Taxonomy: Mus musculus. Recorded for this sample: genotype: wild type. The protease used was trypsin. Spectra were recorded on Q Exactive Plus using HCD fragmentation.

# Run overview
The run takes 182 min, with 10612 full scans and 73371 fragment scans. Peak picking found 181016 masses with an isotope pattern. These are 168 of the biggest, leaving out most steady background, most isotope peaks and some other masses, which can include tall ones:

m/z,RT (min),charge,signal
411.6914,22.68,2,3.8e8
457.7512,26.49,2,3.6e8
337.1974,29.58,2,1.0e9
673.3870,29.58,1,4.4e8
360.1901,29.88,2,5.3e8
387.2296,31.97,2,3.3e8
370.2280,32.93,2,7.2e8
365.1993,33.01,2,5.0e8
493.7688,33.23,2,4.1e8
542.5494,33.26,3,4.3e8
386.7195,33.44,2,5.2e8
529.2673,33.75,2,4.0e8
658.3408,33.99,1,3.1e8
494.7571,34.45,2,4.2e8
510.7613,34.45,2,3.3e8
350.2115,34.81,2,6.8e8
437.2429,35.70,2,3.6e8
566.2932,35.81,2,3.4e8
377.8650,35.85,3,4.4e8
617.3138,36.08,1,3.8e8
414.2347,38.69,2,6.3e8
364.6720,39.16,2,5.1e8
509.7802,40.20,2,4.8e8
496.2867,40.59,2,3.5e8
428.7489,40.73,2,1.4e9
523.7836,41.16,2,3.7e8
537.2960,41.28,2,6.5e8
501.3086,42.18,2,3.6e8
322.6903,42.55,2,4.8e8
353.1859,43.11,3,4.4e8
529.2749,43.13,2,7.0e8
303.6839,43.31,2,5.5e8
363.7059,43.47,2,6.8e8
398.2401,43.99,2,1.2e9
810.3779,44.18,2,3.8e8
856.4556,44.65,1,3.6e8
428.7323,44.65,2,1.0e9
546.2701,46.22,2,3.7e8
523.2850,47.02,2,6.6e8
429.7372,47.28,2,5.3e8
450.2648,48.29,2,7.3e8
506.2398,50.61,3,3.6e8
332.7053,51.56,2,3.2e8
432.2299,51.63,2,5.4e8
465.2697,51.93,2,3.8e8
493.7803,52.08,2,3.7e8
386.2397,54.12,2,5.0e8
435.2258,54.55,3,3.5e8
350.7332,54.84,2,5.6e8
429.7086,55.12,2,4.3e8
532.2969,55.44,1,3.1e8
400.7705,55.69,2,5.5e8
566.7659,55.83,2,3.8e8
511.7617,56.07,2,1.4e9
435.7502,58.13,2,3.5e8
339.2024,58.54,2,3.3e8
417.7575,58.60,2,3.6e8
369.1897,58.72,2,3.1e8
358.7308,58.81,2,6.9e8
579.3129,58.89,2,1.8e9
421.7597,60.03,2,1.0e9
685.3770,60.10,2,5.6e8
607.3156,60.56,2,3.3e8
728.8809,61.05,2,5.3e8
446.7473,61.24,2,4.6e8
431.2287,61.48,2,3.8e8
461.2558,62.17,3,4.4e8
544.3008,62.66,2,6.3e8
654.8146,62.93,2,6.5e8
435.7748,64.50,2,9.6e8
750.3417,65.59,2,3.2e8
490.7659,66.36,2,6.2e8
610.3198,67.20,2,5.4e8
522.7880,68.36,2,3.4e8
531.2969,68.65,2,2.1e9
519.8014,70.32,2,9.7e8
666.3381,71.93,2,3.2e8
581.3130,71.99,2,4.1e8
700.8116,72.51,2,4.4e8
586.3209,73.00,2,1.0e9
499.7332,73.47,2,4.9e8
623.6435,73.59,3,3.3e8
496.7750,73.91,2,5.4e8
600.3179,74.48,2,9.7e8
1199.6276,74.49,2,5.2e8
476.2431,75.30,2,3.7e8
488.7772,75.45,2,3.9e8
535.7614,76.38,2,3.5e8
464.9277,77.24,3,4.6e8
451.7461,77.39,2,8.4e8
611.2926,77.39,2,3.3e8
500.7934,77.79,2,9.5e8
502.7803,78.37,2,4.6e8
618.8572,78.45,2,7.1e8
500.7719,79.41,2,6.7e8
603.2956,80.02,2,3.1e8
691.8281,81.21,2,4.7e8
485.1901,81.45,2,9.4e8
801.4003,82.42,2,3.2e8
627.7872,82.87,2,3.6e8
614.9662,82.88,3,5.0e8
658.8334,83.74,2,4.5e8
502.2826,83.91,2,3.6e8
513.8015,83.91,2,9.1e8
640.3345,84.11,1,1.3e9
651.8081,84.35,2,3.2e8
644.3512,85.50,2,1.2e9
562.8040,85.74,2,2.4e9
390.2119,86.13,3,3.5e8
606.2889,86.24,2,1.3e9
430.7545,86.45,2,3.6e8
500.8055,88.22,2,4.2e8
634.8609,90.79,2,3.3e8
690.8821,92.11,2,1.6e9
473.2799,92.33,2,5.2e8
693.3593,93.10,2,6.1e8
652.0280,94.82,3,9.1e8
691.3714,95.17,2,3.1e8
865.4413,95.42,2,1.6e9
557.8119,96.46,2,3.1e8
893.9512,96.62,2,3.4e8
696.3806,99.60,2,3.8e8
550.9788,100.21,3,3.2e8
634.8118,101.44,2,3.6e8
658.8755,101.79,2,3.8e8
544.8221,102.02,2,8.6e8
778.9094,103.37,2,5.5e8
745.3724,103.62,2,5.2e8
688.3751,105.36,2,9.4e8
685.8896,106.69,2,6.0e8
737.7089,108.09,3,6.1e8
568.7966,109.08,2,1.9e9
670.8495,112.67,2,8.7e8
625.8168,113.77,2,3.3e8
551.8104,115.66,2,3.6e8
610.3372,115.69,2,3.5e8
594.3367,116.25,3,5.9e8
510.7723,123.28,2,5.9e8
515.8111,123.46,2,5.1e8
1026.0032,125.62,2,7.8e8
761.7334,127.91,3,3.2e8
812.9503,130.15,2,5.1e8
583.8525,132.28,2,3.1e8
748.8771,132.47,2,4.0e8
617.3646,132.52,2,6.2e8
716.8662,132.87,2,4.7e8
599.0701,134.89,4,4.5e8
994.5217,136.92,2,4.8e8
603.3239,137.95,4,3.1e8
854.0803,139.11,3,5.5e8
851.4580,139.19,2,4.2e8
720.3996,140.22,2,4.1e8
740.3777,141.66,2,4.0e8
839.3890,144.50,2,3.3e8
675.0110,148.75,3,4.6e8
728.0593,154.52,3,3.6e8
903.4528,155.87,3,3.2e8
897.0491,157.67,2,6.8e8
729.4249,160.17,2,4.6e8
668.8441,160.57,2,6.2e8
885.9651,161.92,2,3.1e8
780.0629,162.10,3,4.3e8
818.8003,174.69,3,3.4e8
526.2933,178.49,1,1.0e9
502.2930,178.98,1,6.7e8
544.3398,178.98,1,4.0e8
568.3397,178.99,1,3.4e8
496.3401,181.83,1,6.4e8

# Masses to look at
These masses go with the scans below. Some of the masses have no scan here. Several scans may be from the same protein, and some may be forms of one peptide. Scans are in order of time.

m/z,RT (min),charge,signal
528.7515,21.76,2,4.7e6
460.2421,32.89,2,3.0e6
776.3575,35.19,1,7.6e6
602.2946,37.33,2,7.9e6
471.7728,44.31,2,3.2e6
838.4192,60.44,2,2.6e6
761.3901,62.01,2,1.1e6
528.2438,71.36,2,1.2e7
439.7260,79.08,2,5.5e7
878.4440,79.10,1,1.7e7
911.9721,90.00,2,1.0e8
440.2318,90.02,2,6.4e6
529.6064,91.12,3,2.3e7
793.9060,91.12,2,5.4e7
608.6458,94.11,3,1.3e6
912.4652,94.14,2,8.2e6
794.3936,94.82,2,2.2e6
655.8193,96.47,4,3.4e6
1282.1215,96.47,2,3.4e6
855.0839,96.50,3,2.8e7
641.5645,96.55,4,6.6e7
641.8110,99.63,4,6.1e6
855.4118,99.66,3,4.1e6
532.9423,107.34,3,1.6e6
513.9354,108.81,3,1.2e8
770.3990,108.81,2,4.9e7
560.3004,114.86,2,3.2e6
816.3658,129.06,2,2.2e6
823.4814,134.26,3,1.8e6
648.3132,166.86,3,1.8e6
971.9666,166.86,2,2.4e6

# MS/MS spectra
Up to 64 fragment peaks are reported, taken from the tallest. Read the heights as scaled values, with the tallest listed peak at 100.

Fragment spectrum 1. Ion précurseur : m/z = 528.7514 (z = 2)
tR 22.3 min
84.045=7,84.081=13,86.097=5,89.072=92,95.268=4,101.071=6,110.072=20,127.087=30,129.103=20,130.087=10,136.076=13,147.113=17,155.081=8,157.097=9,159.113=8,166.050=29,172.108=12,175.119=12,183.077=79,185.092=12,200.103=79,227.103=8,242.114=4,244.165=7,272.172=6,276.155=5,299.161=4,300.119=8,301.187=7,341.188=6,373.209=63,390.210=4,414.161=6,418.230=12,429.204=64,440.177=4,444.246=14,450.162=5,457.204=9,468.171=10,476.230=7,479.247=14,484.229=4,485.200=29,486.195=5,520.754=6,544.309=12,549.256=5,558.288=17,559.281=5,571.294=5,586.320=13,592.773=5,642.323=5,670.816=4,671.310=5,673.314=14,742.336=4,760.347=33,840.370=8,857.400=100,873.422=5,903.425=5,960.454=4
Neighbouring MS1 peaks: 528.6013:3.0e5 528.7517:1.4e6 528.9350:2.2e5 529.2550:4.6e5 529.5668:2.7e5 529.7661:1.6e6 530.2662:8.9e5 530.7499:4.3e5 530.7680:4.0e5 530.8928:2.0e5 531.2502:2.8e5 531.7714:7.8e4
Putative peptide: AQPSDNAPEK
Probability: 99%
Competing matches: n/a
Protein: Myc box-dependent-interacting protein 1 (Bin1, O08539)
Ions assigned:
m/z 147.113: y1
m/z 276.155: y2
m/z 373.209: y3
m/z 444.246: y4
m/z 558.288: y5
m/z 673.314: y6
m/z 760.347: y7
m/z 857.400: y8
m/z 429.204: y8++
m/z 200.103: b2
m/z 129.103: y1-H2O
m/z 130.087: y1-NH3
m/z 742.336: y7-H2O
m/z 840.370: y8-NH3
m/z 484.229: y9-H2O++
m/z 183.077: b2-NH3
m/z 172.108: a2
m/z 157.097: internal-PS-CO
m/z 185.092: internal-PS
m/z 227.103: internal-PE
m/z 300.119: internal-PSD
m/z 414.161: internal-PSDN
m/z 485.200: internal-PSDNA
m/z 84.045: Imm-E-H2O
m/z 84.081: Imm-K-NH3
m/z 101.071: Imm-Q

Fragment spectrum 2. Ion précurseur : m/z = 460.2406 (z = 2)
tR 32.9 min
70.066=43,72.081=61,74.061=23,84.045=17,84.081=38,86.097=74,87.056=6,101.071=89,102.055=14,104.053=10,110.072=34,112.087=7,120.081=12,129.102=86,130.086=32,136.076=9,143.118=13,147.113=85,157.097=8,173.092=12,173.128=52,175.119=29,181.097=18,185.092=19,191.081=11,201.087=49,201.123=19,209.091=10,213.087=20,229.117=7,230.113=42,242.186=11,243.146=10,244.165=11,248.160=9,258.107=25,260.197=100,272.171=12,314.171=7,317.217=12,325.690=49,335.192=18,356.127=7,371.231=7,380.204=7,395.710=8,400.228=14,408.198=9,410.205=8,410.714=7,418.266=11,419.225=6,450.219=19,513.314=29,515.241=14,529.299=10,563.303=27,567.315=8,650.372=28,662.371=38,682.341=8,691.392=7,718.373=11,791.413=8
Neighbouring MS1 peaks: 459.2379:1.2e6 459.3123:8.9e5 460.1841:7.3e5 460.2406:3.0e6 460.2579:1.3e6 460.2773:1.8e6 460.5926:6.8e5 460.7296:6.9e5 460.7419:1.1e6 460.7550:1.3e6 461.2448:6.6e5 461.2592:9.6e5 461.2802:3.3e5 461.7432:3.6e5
Putative peptide: [Carbamidomethyl]-AEVLDSTK
Probability: 85%
Competing matches: another sequence or form (15%)
Protein: Cytochrome b-c1 complex subunit Rieske, mitochondrial (Uqcrfs1, Q9CR68)
Ions assigned:
m/z 147.113: y1
m/z 248.160: y2
m/z 335.192: y3
m/z 450.219: y4
m/z 563.303: y5
m/z 662.371: y6
m/z 791.413: y7
m/z 258.107: b2
m/z 129.102: y1-H2O
m/z 130.086: y1-NH3
m/z 101.071: a1
m/z 230.113: a2
m/z 72.081: Imm-V
m/z 74.061: Imm-T
m/z 84.045: Imm-E-H2O
m/z 84.081: Imm-K-NH3
m/z 86.097: Imm-L/I
m/z 102.055: Imm-E

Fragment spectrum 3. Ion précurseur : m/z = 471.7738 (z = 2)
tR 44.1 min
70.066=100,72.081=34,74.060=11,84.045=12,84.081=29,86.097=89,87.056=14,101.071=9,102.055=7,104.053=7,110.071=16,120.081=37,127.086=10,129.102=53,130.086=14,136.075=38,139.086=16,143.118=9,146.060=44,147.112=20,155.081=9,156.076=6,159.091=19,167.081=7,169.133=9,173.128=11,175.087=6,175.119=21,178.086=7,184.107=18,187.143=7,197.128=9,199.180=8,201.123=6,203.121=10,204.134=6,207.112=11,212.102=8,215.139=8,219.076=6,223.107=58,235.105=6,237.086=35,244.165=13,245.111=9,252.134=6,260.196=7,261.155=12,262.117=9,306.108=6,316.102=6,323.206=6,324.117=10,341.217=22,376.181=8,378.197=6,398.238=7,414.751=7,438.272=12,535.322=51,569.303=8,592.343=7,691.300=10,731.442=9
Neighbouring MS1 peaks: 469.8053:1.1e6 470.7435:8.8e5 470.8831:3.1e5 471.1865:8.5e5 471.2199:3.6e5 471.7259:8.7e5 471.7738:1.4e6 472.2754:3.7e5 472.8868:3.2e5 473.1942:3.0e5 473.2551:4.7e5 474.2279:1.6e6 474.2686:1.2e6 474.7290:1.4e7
Putative peptide: [Carbamidomethyl]-GPPVPPPPK
Probability: 90%
Competing matches: n/a
Protein: Myc box-dependent-interacting protein 1 (Bin1, O08539)
Ions assigned:
m/z 147.112: y1
m/z 244.165: y2
m/z 341.217: y3
m/z 438.272: y4
m/z 535.322: y5
m/z 731.442: y7
m/z 414.751: y8++
m/z 212.102: b2
m/z 129.102: y1-H2O
m/z 130.086: y1-NH3
m/z 323.206: y3-H2O
m/z 87.056: a1
m/z 184.107: a2
m/z 70.066: Imm-P
m/z 72.081: Imm-V
m/z 84.081: Imm-K-NH3

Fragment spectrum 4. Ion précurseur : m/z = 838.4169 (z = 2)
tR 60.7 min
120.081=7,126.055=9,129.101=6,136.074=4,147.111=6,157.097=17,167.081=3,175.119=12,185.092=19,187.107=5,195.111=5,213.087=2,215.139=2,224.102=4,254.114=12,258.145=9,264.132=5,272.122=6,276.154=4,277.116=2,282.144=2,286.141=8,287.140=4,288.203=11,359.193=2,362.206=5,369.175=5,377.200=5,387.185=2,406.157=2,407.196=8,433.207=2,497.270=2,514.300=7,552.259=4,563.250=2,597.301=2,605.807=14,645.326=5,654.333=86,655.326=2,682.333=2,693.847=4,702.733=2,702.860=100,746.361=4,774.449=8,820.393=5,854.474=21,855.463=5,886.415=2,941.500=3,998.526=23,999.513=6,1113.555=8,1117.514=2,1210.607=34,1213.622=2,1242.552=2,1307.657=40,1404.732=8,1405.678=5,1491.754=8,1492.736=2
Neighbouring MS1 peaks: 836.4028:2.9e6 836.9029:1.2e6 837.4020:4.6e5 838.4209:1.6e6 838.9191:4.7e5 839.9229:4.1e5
Putative peptide: SPSPPPDGSPAATPEIR
Probability: 99%
Competing matches: n/a
Protein: Myc box-dependent-interacting protein 1 (Bin1, O08539)
Ions assigned:
m/z 175.119: y1
m/z 288.203: y2
m/z 514.300: y4
m/z 854.474: y8
m/z 941.500: y9
m/z 998.526: y10
m/z 1113.555: y11
m/z 1210.607: y12
m/z 605.807: y12++
m/z 1307.657: y13
m/z 654.333: y13++
m/z 702.860: y14++
m/z 1491.754: y15
m/z 185.092: b2
m/z 272.122: b3
m/z 369.175: b4
m/z 497.270: y4-NH3
m/z 645.326: y13-H2O++
m/z 167.081: b2-H2O
m/z 254.114: b3-H2O
m/z 157.097: a2
m/z 195.111: internal-PP
m/z 213.087: internal-PD
m/z 264.132: internal-PSP-H2O
m/z 282.144: internal-PSP
m/z 407.196: internal-PPPD

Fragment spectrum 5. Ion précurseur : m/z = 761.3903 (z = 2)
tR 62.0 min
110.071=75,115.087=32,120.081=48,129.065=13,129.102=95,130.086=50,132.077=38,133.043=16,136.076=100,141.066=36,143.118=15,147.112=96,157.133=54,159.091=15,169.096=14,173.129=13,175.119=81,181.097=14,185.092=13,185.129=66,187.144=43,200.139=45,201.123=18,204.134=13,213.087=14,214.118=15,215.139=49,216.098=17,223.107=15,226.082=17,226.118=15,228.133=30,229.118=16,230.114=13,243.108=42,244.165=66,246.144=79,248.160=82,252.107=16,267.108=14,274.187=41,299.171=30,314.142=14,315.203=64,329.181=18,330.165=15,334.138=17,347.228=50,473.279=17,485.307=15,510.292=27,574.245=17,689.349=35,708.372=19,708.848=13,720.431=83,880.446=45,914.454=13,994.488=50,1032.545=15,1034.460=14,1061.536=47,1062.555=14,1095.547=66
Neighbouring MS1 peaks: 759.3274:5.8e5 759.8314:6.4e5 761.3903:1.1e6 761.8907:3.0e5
Putative peptide: IANQTNC[Carbamidomethyl]PLYVTK
Probability: 99%
Competing matches: n/a
Protein: Dihydropyrimidinase-related protein 2 (Dpysl2, O08553)
Ions assigned:
m/z 147.112: y1
m/z 248.160: y2
m/z 347.228: y3
m/z 510.292: y4
m/z 720.431: y6
m/z 1095.547: y9
m/z 185.129: b2
m/z 299.171: b3
m/z 129.102: y1-H2O
m/z 130.086: y1-NH3
m/z 157.133: a2
m/z 314.142: internal-ANQ
m/z 133.043: Imm-C(cam)
m/z 136.076: Imm-Y

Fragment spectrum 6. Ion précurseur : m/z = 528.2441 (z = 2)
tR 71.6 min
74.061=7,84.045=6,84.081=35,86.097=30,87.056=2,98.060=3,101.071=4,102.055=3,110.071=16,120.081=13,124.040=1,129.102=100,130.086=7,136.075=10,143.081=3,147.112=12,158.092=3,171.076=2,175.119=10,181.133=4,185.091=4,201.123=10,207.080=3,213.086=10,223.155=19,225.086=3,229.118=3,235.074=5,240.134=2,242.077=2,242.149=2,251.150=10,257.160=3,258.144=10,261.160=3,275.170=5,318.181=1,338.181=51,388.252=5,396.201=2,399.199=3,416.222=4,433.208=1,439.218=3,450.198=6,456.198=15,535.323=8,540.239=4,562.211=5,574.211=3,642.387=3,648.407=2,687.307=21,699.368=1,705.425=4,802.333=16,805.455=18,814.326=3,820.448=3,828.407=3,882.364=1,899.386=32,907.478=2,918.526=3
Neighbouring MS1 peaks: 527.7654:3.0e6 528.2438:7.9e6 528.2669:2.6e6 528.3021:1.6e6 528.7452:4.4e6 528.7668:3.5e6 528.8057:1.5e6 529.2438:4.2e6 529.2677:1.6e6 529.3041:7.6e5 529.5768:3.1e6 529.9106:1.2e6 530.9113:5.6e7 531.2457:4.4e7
Putative peptide: [Carbamidomethyl]-VPDFSDYR
Probability: 90%
Competing matches: n/a
Protein: Cytochrome b-c1 complex subunit Rieske, mitochondrial (Uqcrfs1, Q9CR68)
Ions assigned:
m/z 175.119: y1
m/z 338.181: y2
m/z 540.239: y4
m/z 687.307: y5
m/z 802.333: y6
m/z 899.386: y7
m/z 450.198: y7++
m/z 158.092: y1-NH3
m/z 882.364: y7-NH3
m/z 129.102: a1
m/z 185.091: internal-PD-CO
m/z 213.086: internal-PD
m/z 562.211: internal-PDFSD
m/z 120.081: Imm-F
m/z 136.075: Imm-Y

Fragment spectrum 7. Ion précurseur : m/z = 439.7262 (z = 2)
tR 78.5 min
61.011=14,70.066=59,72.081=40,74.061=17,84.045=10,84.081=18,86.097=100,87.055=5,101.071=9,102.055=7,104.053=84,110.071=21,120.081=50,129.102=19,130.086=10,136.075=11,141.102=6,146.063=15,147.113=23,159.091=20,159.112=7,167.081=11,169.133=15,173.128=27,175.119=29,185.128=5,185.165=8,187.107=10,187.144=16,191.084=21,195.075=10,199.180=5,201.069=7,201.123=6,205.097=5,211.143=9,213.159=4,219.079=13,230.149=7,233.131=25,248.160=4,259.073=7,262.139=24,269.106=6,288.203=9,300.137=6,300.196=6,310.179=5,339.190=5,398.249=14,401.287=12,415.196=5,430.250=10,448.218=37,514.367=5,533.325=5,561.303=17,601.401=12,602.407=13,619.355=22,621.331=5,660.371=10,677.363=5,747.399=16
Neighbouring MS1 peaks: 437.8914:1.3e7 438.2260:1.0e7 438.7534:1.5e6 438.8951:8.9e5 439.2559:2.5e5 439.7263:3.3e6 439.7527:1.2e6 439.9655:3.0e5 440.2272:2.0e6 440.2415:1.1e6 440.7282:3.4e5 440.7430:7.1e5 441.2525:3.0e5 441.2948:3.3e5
Putative peptide: MSVIWDK
Probability: 99%
Competing matches: n/a
Protein: Dihydropyrimidinase-related protein 2 (Dpysl2, O08553) (or a close relative)
Ions assigned:
m/z 147.113: y1
m/z 262.139: y2
m/z 448.218: y3
m/z 561.303: y4
m/z 660.371: y5
m/z 747.399: y6
m/z 219.079: b2
m/z 129.102: y1-H2O
m/z 130.086: y1-NH3
m/z 201.069: b2-H2O
m/z 300.137: b3-H2O
m/z 191.084: a2
m/z 159.112: internal-SV-CO
m/z 185.165: internal-VI-CO
m/z 187.107: internal-SV
m/z 213.159: internal-VI
m/z 415.196: internal-IWD
m/z 72.081: Imm-V
m/z 84.081: Imm-K-NH3
m/z 86.097: Imm-L/I
m/z 104.053: Imm-M
m/z 159.091: Imm-W

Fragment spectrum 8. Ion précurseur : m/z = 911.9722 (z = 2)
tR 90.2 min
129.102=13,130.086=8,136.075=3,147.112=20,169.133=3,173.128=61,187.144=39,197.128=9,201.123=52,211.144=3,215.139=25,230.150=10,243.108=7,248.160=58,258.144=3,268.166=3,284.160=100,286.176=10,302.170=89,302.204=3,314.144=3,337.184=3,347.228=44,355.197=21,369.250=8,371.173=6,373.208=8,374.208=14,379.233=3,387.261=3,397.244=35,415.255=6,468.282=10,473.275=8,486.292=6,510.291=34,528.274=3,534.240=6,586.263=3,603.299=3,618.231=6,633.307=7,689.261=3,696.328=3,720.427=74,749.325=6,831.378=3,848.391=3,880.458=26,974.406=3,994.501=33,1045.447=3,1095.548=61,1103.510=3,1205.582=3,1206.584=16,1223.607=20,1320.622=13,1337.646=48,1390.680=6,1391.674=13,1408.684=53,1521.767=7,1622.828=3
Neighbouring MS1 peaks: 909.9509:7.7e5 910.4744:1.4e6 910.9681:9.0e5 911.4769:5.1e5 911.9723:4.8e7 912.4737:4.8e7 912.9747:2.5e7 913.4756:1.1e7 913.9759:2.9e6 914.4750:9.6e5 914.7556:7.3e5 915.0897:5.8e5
Compared with scan 5, this peptide measures about 301.16 Da heavier. Recurring here: that scan's y1, y2, y3, y4, y6 and y9. Shifted by that mass: scan 5's b2 to 486.292 (b5 here).
Putative peptide: SITIANQTNC[Carbamidomethyl]PLYVTK
Probability: 99%
Competing matches: n/a
Protein: Dihydropyrimidinase-related protein 2 (Dpysl2, O08553)
Ions assigned:
m/z 147.112: y1
m/z 248.160: y2
m/z 347.228: y3
m/z 510.291: y4
m/z 720.427: y6
m/z 880.458: y7
m/z 994.501: y8
m/z 1095.548: y9
m/z 1223.607: y10
m/z 1337.646: y11
m/z 1408.684: y12
m/z 1521.767: y13
m/z 1622.828: y14
m/z 201.123: b2
m/z 302.170: b3
m/z 415.255: b4
m/z 486.292: b5
m/z 1103.510: b10
m/z 129.102: y1-H2O
m/z 130.086: y1-NH3
m/z 230.150: y2-H2O
m/z 1206.584: y10-NH3
m/z 603.299: y10-H2O++
m/z 1320.622: y11-NH3
m/z 1390.680: y12-H2O
m/z 696.328: y12-NH3++
m/z 284.160: b3-H2O
m/z 397.244: b4-H2O
m/z 468.282: b5-H2O
m/z 173.128: a2
m/z 387.261: a4
m/z 187.144: internal-IT-CO
m/z 197.128: internal-IT-H2O
m/z 211.144: internal-PL
m/z 215.139: internal-IT
m/z 243.108: internal-NQ
m/z 268.166: internal-TIA-H2O
m/z 286.176: internal-TIA
m/z 314.144: internal-ANQ
m/z 371.173: internal-C[Carbamidomethyl]PL
m/z 374.208: internal-PLY
m/z 473.275: internal-PLYV
m/z 534.240: internal-C[Carbamidomethyl]PLY
m/z 136.075: Imm-Y

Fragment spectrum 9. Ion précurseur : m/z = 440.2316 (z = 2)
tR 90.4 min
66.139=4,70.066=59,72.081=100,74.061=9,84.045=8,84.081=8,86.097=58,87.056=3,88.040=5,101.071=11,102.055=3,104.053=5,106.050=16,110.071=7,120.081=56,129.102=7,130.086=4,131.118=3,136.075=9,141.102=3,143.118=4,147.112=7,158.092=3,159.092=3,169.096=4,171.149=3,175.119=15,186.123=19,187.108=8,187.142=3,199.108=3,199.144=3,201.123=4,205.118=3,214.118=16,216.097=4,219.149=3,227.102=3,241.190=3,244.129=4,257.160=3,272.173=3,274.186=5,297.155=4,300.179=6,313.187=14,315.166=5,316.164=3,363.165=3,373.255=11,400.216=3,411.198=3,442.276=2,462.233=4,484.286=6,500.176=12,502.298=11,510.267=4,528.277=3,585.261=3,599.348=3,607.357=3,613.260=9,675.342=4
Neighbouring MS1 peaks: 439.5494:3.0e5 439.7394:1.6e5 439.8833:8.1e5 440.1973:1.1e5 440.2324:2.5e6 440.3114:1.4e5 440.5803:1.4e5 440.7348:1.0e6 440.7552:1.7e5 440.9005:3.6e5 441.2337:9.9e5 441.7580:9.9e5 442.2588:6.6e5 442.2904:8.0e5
Putative peptide: NVVSQFVS
Probability: 99%
Competing matches: n/a
Protein: Cytochrome b-c1 complex subunit Rieske, mitochondrial (Uqcrfs1, Q9CR68)
Ions assigned:
m/z 106.050: y1
m/z 205.118: y2
m/z 214.118: b2
m/z 313.187: b3
m/z 400.216: b4
m/z 528.277: b5
m/z 675.342: b6
m/z 88.040: y1-H2O
m/z 187.108: y2-H2O
m/z 462.233: y4-H2O
m/z 510.267: b5-H2O
m/z 87.056: a1
m/z 186.123: a2
m/z 171.149: internal-VV-CO
m/z 199.144: internal-VV
m/z 216.097: internal-SQ
m/z 297.155: internal-VSQ-H2O
m/z 315.166: internal-VSQ
m/z 363.165: internal-SQF
m/z 72.081: Imm-V
m/z 84.045: Imm-Q-NH3
m/z 101.071: Imm-Q
m/z 120.081: Imm-F

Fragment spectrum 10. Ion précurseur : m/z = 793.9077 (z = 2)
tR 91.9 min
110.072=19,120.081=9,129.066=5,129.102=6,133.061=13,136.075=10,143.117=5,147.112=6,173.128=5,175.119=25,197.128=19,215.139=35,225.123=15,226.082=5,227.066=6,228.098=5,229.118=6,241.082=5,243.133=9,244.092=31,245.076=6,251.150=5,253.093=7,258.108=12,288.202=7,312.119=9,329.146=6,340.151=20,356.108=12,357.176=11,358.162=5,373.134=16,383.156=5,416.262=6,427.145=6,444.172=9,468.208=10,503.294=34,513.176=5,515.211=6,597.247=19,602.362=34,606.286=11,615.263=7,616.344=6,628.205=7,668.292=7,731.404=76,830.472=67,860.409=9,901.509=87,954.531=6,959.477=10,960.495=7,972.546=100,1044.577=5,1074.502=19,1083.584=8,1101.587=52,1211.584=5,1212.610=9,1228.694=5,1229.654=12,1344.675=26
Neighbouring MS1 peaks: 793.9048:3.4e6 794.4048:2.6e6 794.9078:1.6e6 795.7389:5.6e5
Putative peptide: EIDQEAAVEVSQLR
Probability: 99%
Competing matches: n/a
Protein: Cytochrome b-c1 complex subunit Rieske, mitochondrial (Uqcrfs1, Q9CR68)
Ions assigned:
m/z 175.119: y1
m/z 288.202: y2
m/z 416.262: y3
m/z 503.294: y4
m/z 602.362: y5
m/z 731.404: y6
m/z 830.472: y7
m/z 901.509: y8
m/z 972.546: y9
m/z 1101.587: y10
m/z 1229.654: y11
m/z 1344.675: y12
m/z 243.133: b2
m/z 358.162: b3
m/z 615.263: b5
m/z 954.531: y9-H2O
m/z 1083.584: y10-H2O
m/z 225.123: b2-H2O
m/z 340.151: b3-H2O
m/z 468.208: b4-H2O
m/z 597.247: b5-H2O
m/z 668.292: b6-H2O
m/z 215.139: a2
m/z 229.118: internal-ID
m/z 244.092: internal-DQ
m/z 258.108: internal-QE
m/z 329.146: internal-QEA
m/z 357.176: internal-IDQ
m/z 373.134: internal-DQE
m/z 444.172: internal-DQEA

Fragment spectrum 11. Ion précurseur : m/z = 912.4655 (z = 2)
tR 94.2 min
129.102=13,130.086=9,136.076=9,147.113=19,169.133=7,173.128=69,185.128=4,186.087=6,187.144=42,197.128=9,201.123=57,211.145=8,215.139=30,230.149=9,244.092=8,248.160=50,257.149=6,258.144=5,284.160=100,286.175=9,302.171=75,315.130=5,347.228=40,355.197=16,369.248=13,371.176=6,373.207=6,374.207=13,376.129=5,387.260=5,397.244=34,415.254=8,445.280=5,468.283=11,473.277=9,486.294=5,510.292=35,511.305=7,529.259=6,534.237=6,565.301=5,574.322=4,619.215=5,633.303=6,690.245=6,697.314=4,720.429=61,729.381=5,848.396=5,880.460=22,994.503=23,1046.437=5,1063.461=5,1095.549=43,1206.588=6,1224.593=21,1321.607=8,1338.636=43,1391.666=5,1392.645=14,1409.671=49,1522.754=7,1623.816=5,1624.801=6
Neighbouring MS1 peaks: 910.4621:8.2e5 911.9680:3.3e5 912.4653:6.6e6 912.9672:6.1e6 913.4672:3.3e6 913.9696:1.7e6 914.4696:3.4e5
Compared with scan 8, the neutral mass is about 0.99 Da heavier. Recurring here: that scan's y1, y2, y3, y4, y6, y7, y8 and y9. Shifted by that mass: that scan's y10 to 1224.593, y11 to 1338.636, y12 to 1409.671, y13 to 1522.754, y14 to 1623.816.
Putative peptide: SITIANQ[Deamidated]TNC[Carbamidomethyl]PLYVTK
Probability: 98%
Competing matches: n/a
Protein: Dihydropyrimidinase-related protein 2 (Dpysl2, O08553)
Ions assigned:
m/z 147.113: y1
m/z 248.160: y2
m/z 347.228: y3
m/z 510.292: y4
m/z 720.429: y6
m/z 880.460: y7
m/z 994.503: y8
m/z 1095.549: y9
m/z 1224.593: y10
m/z 1338.636: y11
m/z 1409.671: y12
m/z 1522.754: y13
m/z 1623.816: y14
m/z 201.123: b2
m/z 302.171: b3
m/z 415.254: b4
m/z 486.294: b5
m/z 729.381: b7
m/z 129.102: y1-H2O
m/z 130.086: y1-NH3
m/z 230.149: y2-H2O
m/z 1206.588: y10-H2O
m/z 1321.607: y11-NH3
m/z 1391.666: y12-H2O
m/z 1392.645: y12-NH3
m/z 284.160: b3-H2O
m/z 397.244: b4-H2O
m/z 468.283: b5-H2O
m/z 173.128: a2
m/z 387.260: a4
m/z 185.128: internal-IA
m/z 186.087: internal-AN
m/z 187.144: internal-IT-CO
m/z 197.128: internal-IT-H2O
m/z 211.145: internal-PL
m/z 215.139: internal-IT
m/z 244.092: internal-NQ[Deamidated]
m/z 286.175: internal-TIA
m/z 315.130: internal-ANQ[Deamidated]
m/z 371.176: internal-C[Carbamidomethyl]PL
m/z 374.207: internal-PLY
m/z 376.129: internal-TNC[Carbamidomethyl]
m/z 473.277: internal-PLYV
m/z 534.237: internal-C[Carbamidomethyl]PLY
m/z 574.322: internal-PLYVT
m/z 136.076: Imm-Y

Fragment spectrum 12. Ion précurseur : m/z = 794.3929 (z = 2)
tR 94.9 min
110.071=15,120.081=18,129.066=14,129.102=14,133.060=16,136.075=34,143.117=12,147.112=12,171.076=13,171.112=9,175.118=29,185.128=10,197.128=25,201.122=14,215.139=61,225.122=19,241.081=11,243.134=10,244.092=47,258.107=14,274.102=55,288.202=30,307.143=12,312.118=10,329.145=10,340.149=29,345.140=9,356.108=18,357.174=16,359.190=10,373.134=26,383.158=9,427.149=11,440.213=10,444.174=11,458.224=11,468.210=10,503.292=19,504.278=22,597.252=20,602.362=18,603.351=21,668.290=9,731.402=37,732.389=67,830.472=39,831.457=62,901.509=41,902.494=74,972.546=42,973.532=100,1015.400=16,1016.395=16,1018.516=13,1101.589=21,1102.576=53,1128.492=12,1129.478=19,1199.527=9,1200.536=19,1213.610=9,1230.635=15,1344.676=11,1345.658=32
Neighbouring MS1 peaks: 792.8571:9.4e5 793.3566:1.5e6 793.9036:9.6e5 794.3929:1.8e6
Compared with scan 10, this peptide measures about 0.97 Da heavier. The peaks in common include scan 10's b2, y1 and y2. Moved by the same mass: scan 10's y6 to 732.389, y7 to 831.457, y8 to 902.494, y9 to 973.532, y10 to 1102.576.
Putative peptide: EIDQEAAVEVSQ[Deamidated]LR
Probability: 90%
Competing matches: n/a
Protein: Cytochrome b-c1 complex subunit Rieske, mitochondrial (Uqcrfs1, Q9CR68)
Ions assigned:
m/z 175.118: y1
m/z 288.202: y2
m/z 504.278: y4
m/z 603.351: y5
m/z 732.389: y6
m/z 831.457: y7
m/z 902.494: y8
m/z 973.532: y9
m/z 1102.576: y10
m/z 1230.635: y11
m/z 1345.658: y12
m/z 243.134: b2
m/z 1213.610: y11-NH3
m/z 225.122: b2-H2O
m/z 340.149: b3-H2O
m/z 468.210: b4-H2O
m/z 597.252: b5-H2O
m/z 668.290: b6-H2O
m/z 215.139: a2
m/z 143.117: internal-AV-CO
m/z 171.112: internal-AV
m/z 244.092: internal-DQ
m/z 258.107: internal-QE
m/z 329.145: internal-QEA
m/z 357.174: internal-IDQ
m/z 373.134: internal-DQE
m/z 444.174: internal-DQEA

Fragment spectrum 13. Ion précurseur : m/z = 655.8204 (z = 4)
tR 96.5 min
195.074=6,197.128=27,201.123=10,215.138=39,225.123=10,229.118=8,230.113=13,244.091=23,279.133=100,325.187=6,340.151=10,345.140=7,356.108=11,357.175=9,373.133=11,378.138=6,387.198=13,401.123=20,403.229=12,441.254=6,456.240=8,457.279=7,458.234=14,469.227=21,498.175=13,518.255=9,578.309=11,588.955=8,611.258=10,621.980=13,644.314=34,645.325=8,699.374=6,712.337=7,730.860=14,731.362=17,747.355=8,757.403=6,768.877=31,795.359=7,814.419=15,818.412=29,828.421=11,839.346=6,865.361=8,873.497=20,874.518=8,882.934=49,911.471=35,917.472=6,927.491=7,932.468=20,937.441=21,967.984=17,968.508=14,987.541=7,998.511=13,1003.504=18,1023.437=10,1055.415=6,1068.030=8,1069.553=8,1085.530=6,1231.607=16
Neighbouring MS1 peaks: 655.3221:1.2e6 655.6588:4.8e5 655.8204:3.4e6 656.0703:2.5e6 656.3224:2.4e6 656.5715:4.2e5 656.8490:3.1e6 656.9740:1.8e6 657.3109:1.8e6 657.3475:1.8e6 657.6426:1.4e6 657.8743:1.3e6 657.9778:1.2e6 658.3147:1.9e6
Putative peptide: EIDQEAAVEVSQLRDPQH[Carbamidomethyl]DLDR
Probability: 90%
Competing matches: n/a
Protein: Cytochrome b-c1 complex subunit Rieske, mitochondrial (Uqcrfs1, Q9CR68)
Ions assigned:
m/z 403.229: y3
m/z 518.255: y4
m/z 712.337: y5
m/z 937.441: y7
m/z 469.227: y7++
m/z 768.877: y12++
m/z 818.412: y13++
m/z 882.934: y14++
m/z 588.955: y14+++
m/z 932.468: y15++
m/z 621.980: y15+++
m/z 967.984: y16++
m/z 1003.504: y17++
m/z 1068.030: y18++
m/z 225.123: b2-H2O
m/z 340.151: b3-H2O
m/z 215.138: a2
m/z 357.175: internal-IDQ
m/z 373.133: internal-DQE

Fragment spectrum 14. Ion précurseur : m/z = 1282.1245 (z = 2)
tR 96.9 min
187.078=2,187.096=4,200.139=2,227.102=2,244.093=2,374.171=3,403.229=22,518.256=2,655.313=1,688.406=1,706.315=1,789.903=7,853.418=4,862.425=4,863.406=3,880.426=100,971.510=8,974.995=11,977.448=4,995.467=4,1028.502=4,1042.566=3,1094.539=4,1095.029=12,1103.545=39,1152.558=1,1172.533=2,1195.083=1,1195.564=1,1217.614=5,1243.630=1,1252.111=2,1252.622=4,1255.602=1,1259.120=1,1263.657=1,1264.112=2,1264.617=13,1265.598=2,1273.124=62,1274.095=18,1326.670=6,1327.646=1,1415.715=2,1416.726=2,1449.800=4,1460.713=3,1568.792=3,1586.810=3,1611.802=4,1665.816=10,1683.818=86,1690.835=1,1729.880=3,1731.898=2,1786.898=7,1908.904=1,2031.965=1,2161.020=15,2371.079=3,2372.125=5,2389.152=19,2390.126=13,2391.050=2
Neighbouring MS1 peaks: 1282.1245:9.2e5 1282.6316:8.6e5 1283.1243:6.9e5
Relative to scan 13, the neutral mass is about 57.02 Da lighter. Recurring here: scan 13's y3 and y4. Shifted by that mass, divided by the ion's charge: scan 13's y5 to 655.313, y7 to 880.426, y13++ to 789.903, y17++ to 974.995.
Putative peptide: EIDQEAAVEVSQLRDPQHDLDR
Probability: 99%
Competing matches: n/a
Protein: Cytochrome b-c1 complex subunit Rieske, mitochondrial (Uqcrfs1, Q9CR68)
Ions assigned:
m/z 403.229: y3
m/z 518.256: y4
m/z 655.313: y5
m/z 880.426: y7
m/z 789.903: y13++
m/z 974.995: y17++
m/z 1103.545: y19++
m/z 1217.614: y21++
m/z 1568.792: b14
m/z 1683.818: b15
m/z 2161.020: b19
m/z 862.425: y7-H2O
m/z 863.406: y7-NH3
m/z 977.448: y8-H2O
m/z 1094.539: y19-H2O++
m/z 1095.029: y19-NH3++
m/z 1152.558: y20-NH3++
m/z 1665.816: b15-H2O
m/z 1273.124: precursor-H2O++
m/z 244.093: internal-DQ
m/z 706.315: internal-PQHDLD

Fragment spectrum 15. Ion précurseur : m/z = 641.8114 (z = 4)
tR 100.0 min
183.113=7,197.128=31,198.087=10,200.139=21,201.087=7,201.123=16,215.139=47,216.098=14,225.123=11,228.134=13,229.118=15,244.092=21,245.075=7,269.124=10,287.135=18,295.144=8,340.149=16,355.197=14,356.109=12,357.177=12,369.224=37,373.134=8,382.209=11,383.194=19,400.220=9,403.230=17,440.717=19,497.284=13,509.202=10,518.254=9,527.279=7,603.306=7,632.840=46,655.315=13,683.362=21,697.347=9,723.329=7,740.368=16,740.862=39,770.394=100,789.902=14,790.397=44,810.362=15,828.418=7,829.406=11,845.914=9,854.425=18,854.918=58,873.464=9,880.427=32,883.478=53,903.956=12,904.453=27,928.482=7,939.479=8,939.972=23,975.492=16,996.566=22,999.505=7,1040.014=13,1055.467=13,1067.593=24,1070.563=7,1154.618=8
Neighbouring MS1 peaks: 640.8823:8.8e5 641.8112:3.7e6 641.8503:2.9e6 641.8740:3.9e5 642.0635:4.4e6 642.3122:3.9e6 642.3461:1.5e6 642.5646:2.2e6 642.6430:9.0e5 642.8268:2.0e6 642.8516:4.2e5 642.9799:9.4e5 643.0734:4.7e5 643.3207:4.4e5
Against scan 14, this peptide measures about 0.98 Da heavier. The peaks in common include that scan's y3, y4, y5 and y7. Moved by the same mass, divided by the ion's charge: scan 14's y13++ to 790.397, y17++ to 975.492.
Putative peptide: EIDQEAAVEVSQ[Deamidated]LRDPQHDLDR
Probability: 95%
Competing matches: n/a
Protein: Cytochrome b-c1 complex subunit Rieske, mitochondrial (Uqcrfs1, Q9CR68)
Ions assigned:
m/z 403.230: y3
m/z 518.254: y4
m/z 655.315: y5
m/z 880.427: y7
m/z 440.717: y7++
m/z 697.347: y11++
m/z 740.862: y12++
m/z 790.397: y13++
m/z 854.918: y14++
m/z 904.453: y15++
m/z 603.306: y15+++
m/z 939.972: y16++
m/z 975.492: y17++
m/z 1040.014: y18++
m/z 845.914: y14-H2O++
m/z 225.123: b2-H2O
m/z 340.149: b3-H2O
m/z 215.139: a2
m/z 357.177: internal-IDQ
m/z 373.134: internal-DQE

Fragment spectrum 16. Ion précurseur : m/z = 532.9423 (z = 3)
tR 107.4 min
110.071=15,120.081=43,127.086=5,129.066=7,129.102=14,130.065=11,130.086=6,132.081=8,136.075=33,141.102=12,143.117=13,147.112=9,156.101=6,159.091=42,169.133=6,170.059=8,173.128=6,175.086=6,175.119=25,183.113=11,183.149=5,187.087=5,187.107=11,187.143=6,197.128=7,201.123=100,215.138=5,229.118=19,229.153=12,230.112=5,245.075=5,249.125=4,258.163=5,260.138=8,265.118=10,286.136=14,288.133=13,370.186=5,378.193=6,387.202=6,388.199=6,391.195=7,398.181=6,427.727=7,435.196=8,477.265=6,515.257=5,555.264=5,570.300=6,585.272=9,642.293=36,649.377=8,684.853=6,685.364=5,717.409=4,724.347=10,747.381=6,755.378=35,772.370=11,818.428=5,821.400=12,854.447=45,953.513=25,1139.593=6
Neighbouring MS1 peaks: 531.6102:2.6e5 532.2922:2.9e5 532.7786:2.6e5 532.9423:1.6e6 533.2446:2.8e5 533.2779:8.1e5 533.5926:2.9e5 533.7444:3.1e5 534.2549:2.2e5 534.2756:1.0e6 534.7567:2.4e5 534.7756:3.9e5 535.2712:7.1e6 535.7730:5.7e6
Putative peptide: DLGATWVVLGH[Carbamidomethyl]SER
Probability: 90%
Competing matches: n/a
Protein: Triosephosphate isomerase (Tpi1, P17751)
Ions assigned:
m/z 175.119: y1
m/z 391.195: y3
m/z 585.272: y4
m/z 642.293: y5
m/z 755.378: y6
m/z 378.193: y6++
m/z 854.447: y7
m/z 427.727: y7++
m/z 953.513: y8
m/z 477.265: y8++
m/z 1139.593: y9
m/z 570.300: y9++
m/z 684.853: y12++
m/z 229.118: b2
m/z 286.136: b3
m/z 201.123: a2
m/z 129.066: internal-GA
m/z 230.112: internal-GAT
m/z 260.138: internal-TW-CO
m/z 288.133: internal-TW
m/z 387.202: internal-TWV
m/z 110.071: Imm-H
m/z 159.091: Imm-W

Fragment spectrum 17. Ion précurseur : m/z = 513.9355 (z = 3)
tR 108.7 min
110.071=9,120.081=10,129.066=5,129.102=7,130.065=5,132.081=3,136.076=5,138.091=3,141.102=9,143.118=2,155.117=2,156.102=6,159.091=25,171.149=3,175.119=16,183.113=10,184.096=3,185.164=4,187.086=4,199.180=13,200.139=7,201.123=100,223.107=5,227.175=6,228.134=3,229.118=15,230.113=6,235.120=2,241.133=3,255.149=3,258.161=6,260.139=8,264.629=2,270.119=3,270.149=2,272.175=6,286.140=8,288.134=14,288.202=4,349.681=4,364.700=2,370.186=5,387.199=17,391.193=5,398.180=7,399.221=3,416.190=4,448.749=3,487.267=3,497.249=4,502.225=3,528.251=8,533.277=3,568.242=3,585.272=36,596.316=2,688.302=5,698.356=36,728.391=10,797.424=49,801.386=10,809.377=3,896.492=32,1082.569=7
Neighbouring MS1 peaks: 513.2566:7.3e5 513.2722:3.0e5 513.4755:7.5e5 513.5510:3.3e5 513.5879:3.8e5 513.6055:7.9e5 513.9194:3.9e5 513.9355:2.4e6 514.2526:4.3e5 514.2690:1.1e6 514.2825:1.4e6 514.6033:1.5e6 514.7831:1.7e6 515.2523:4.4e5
Relative to scan 16, this peptide measures about 57.02 Da lighter. The peaks in common include that scan's b2, b3, y1 and y3. Shifted by that mass, divided by the ion's charge: scan 16's y4 to 528.251, y5 to 585.272, y6 to 698.356, y6++ to 349.681, y7 to 797.424.
Putative peptide: DLGATWVVLGHSER
Probability: 99%
Competing matches: n/a
Protein: Triosephosphate isomerase (Tpi1, P17751)
Ions assigned:
m/z 175.119: y1
m/z 391.193: y3
m/z 528.251: y4
m/z 264.629: y4++
m/z 585.272: y5
m/z 698.356: y6
m/z 349.681: y6++
m/z 797.424: y7
m/z 896.492: y8
m/z 448.749: y8++
m/z 1082.569: y9
m/z 229.118: b2
m/z 286.140: b3
m/z 568.242: y5-NH3
m/z 533.277: y9-NH3++
m/z 201.123: a2
m/z 129.066: internal-GA
m/z 230.113: internal-GAT
m/z 260.139: internal-TW-CO
m/z 288.134: internal-TW
m/z 387.199: internal-TWV
m/z 416.190: internal-GATW
m/z 110.071: Imm-H
m/z 159.091: Imm-W

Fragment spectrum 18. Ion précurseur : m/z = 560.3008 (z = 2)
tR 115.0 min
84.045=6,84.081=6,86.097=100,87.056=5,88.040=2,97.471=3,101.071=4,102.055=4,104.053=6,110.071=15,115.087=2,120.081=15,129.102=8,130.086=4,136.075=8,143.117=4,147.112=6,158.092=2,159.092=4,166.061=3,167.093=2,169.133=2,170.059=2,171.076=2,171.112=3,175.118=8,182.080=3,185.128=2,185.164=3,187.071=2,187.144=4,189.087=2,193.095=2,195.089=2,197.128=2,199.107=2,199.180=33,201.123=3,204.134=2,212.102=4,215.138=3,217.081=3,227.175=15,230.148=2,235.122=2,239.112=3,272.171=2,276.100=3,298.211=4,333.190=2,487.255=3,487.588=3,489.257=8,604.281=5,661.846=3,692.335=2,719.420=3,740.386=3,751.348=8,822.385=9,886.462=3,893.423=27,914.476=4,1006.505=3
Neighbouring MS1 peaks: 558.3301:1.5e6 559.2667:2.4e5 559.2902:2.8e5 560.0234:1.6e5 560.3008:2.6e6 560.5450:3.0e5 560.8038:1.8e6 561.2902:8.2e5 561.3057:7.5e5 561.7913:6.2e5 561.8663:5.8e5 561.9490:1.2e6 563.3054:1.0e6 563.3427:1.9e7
Putative peptide: LLAAFDQWR
Probability: 99%
Competing matches: n/a
Protein: Dihydropyrimidinase-related protein 2 (Dpysl2, O08553)
Ions assigned:
m/z 175.118: y1
m/z 489.257: y3
m/z 604.281: y4
m/z 751.348: y5
m/z 822.385: y6
m/z 893.423: y7
m/z 1006.505: y8
m/z 227.175: b2
m/z 298.211: b3
m/z 158.092: y1-NH3
m/z 199.180: a2
m/z 185.128: internal-LA
m/z 84.045: Imm-Q-NH3
m/z 86.097: Imm-L/I
m/z 88.040: Imm-D
m/z 101.071: Imm-Q
m/z 120.081: Imm-F
m/z 159.092: Imm-W

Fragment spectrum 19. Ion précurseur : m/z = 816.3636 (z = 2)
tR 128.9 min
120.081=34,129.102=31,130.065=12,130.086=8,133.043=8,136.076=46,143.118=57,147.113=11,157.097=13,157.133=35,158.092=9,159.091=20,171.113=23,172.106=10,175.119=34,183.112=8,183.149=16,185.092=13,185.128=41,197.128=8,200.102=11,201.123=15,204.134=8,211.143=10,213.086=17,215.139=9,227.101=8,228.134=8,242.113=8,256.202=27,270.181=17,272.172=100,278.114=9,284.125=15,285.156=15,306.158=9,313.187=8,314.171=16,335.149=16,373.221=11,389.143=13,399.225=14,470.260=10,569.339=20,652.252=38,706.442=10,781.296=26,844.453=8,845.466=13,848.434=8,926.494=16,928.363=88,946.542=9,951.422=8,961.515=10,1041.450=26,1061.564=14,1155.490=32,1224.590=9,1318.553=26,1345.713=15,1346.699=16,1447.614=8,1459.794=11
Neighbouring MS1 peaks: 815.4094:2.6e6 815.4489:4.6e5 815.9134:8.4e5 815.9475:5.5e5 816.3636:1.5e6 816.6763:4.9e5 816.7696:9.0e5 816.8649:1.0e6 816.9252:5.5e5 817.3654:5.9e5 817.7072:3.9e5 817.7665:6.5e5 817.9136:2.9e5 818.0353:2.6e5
Putative peptide: ALEYNIFEGMEC[Carbamidomethyl]R
Probability: 99%
Competing matches: n/a
Protein: Dihydropyrimidinase-related protein 2 (Dpysl2, O08553)
Ions assigned:
m/z 175.119: y1
m/z 335.149: y2
m/z 652.252: y5
m/z 781.296: y6
m/z 928.363: y7
m/z 1041.450: y8
m/z 1155.490: y9
m/z 1318.553: y10
m/z 185.128: b2
m/z 314.171: b3
m/z 158.092: y1-NH3
m/z 157.133: a2
m/z 120.081: Imm-F
m/z 133.043: Imm-C(cam)
m/z 136.076: Imm-Y

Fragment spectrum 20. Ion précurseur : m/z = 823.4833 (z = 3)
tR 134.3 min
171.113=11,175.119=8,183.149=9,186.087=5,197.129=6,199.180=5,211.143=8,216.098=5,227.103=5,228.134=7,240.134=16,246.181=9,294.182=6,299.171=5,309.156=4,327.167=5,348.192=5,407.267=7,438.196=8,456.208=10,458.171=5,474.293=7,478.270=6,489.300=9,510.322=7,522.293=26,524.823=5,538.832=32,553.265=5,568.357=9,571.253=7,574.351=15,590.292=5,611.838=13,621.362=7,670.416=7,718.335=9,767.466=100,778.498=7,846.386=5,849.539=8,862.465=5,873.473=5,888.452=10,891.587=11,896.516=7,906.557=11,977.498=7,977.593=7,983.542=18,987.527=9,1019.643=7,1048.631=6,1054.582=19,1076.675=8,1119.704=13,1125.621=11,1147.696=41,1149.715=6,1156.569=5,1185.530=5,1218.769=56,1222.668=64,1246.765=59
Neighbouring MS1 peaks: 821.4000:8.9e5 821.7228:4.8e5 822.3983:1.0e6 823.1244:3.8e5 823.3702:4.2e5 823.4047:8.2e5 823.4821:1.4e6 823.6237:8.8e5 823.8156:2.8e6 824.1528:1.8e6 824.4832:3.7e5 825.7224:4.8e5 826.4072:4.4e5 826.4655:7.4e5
Putative peptide: VAGALRPLLQGAVPAASEPPVLDVK
Probability: 99%
Competing matches: n/a
Protein: Cytochrome b-c1 complex subunit Rieske, mitochondrial (Uqcrfs1, Q9CR68)
Ions assigned:
m/z 246.181: y2
m/z 474.293: y4
m/z 670.416: y6
m/z 767.466: y7
m/z 896.516: y8
m/z 983.542: y9
m/z 1054.582: y10
m/z 1125.621: y11
m/z 1222.668: y12
m/z 611.838: y12++
m/z 171.113: b2
m/z 228.134: b3
m/z 299.171: b4
m/z 568.357: b6
m/z 778.498: b8
m/z 891.587: b9
m/z 1019.643: b10
m/z 510.322: b10++
m/z 538.832: b11++
m/z 1147.696: b12
m/z 574.351: b12++
m/z 1246.765: b13
m/z 1119.704: a12
m/z 1218.769: a13
m/z 183.149: internal-PL-CO
m/z 186.087: internal-QG
m/z 197.129: internal-VP
m/z 211.143: internal-PL
m/z 227.103: internal-EP
m/z 240.134: internal-PAA
m/z 294.182: internal-PPV
m/z 327.167: internal-PAAS
m/z 407.267: internal-PPVL
m/z 456.208: internal-PAASE
m/z 522.293: internal-PPVLD
m/z 553.265: internal-PAASEP
m/z 621.362: internal-PPVLDV

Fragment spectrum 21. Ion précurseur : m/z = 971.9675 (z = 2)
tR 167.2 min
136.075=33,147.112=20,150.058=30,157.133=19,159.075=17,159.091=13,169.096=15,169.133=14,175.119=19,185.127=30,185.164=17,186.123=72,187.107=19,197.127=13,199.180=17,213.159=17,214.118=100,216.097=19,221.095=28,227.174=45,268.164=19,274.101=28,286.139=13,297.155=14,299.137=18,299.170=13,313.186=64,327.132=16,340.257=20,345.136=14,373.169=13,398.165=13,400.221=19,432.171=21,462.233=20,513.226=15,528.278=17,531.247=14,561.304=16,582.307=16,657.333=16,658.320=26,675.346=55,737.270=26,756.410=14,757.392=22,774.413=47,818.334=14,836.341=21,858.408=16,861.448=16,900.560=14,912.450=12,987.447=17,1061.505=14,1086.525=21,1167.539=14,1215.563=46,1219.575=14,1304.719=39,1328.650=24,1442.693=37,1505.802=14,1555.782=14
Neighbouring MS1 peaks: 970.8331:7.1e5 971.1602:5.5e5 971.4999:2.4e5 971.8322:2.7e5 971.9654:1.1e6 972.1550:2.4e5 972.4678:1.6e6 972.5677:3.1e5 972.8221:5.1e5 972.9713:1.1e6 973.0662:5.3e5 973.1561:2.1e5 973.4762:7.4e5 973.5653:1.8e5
Relative to scan 9, the neutral mass is about 1063.47 Da heavier. The peaks in common include that scan's b2, b3, b4, b5 and b6.
Putative peptide: NVVSQFVSSMSASADVLAM
Probability: 99%
Competing matches: n/a
Protein: Cytochrome b-c1 complex subunit Rieske, mitochondrial (Uqcrfs1, Q9CR68)
Ions assigned:
m/z 150.058: y1
m/z 221.095: y2
m/z 214.118: b2
m/z 313.186: b3
m/z 400.221: b4
m/z 528.278: b5
m/z 675.346: b6
m/z 774.413: b7
m/z 861.448: b8
m/z 657.333: b6-H2O
m/z 658.320: b6-NH3
m/z 756.410: b7-H2O
m/z 757.392: b7-NH3
m/z 1061.505: b10-H2O
m/z 1219.575: b12-H2O
m/z 186.123: a2
m/z 274.101: internal-SAD
m/z 286.139: internal-ADV
m/z 373.169: internal-SADV
m/z 462.233: internal-VSQF

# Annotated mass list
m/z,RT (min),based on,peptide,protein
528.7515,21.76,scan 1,AQPSDNAPEK,Bin1
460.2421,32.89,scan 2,[Carbamidomethyl]-AEVLDSTK,Uqcrfs1
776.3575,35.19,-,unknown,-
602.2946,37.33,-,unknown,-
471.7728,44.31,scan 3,[Carbamidomethyl]-GPPVPPPPK,Bin1
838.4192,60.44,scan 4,SPSPPPDGSPAATPEIR,Bin1
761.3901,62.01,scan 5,IANQTNC[Carbamidomethyl]PLYVTK,Dpysl2
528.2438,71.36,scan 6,[Carbamidomethyl]-VPDFSDYR,Uqcrfs1
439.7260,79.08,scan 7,MSVIWDK,Dpysl2 (or a close relative)
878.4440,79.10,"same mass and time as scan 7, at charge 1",MSVIWDK,Dpysl2 (or a close relative)
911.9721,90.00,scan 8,SITIANQTNC[Carbamidomethyl]PLYVTK,Dpysl2
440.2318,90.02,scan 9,NVVSQFVS,Uqcrfs1
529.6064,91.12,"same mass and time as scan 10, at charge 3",EIDQEAAVEVSQLR,Uqcrfs1
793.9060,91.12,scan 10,EIDQEAAVEVSQLR,Uqcrfs1
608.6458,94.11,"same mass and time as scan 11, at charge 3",SITIANQ[Deamidated]TNC[Carbamidomethyl]PLYVTK,Dpysl2
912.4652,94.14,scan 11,SITIANQ[Deamidated]TNC[Carbamidomethyl]PLYVTK,Dpysl2
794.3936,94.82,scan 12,EIDQEAAVEVSQ[Deamidated]LR,Uqcrfs1
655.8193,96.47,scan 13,EIDQEAAVEVSQLRDPQH[Carbamidomethyl]DLDR,Uqcrfs1
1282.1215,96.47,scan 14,EIDQEAAVEVSQLRDPQHDLDR,Uqcrfs1
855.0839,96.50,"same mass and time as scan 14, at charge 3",EIDQEAAVEVSQLRDPQHDLDR,Uqcrfs1
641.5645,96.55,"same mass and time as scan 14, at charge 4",EIDQEAAVEVSQLRDPQHDLDR,Uqcrfs1
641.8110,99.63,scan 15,EIDQEAAVEVSQ[Deamidated]LRDPQHDLDR,Uqcrfs1
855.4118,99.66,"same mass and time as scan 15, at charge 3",EIDQEAAVEVSQ[Deamidated]LRDPQHDLDR,Uqcrfs1
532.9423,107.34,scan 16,DLGATWVVLGH[Carbamidomethyl]SER,Tpi1
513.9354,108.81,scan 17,DLGATWVVLGHSER,Tpi1
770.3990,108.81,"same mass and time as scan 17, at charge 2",DLGATWVVLGHSER,Tpi1
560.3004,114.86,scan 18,LLAAFDQWR,Dpysl2
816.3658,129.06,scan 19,ALEYNIFEGMEC[Carbamidomethyl]R,Dpysl2
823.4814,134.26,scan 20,VAGALRPLLQGAVPAASEPPVLDVK,Uqcrfs1
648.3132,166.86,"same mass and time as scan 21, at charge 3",NVVSQFVSSMSASADVLAM,Uqcrfs1
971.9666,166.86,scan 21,NVVSQFVSSMSASADVLAM,Uqcrfs1

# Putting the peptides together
- Scans 1, 3 and 4: 3 peptides of Myc box-dependent-interacting protein 1 (Bin1, O08539). These scans cover residues 283-292, 296-312 and 339-347 of its 588 residues.
- Scans 2, 6, 9, 10, 12, 13, 14, 15, 20 and 21: 7 peptides of Cytochrome b-c1 complex subunit Rieske, mitochondrial (Uqcrfs1, Q9CR68). These scans cover residues 22-46, 85-92, 94-101, 131-149 and 183-204 of its 274 residues.
- Scans 5, 7, 8, 11, 18 and 19: 5 peptides of Dihydropyrimidinase-related protein 2 (Dpysl2, O08553). These scans cover residues 116-124, 239-254, 362-368 and 428-440 of its 572 residues. 1 of the peptides could also come from a close relative.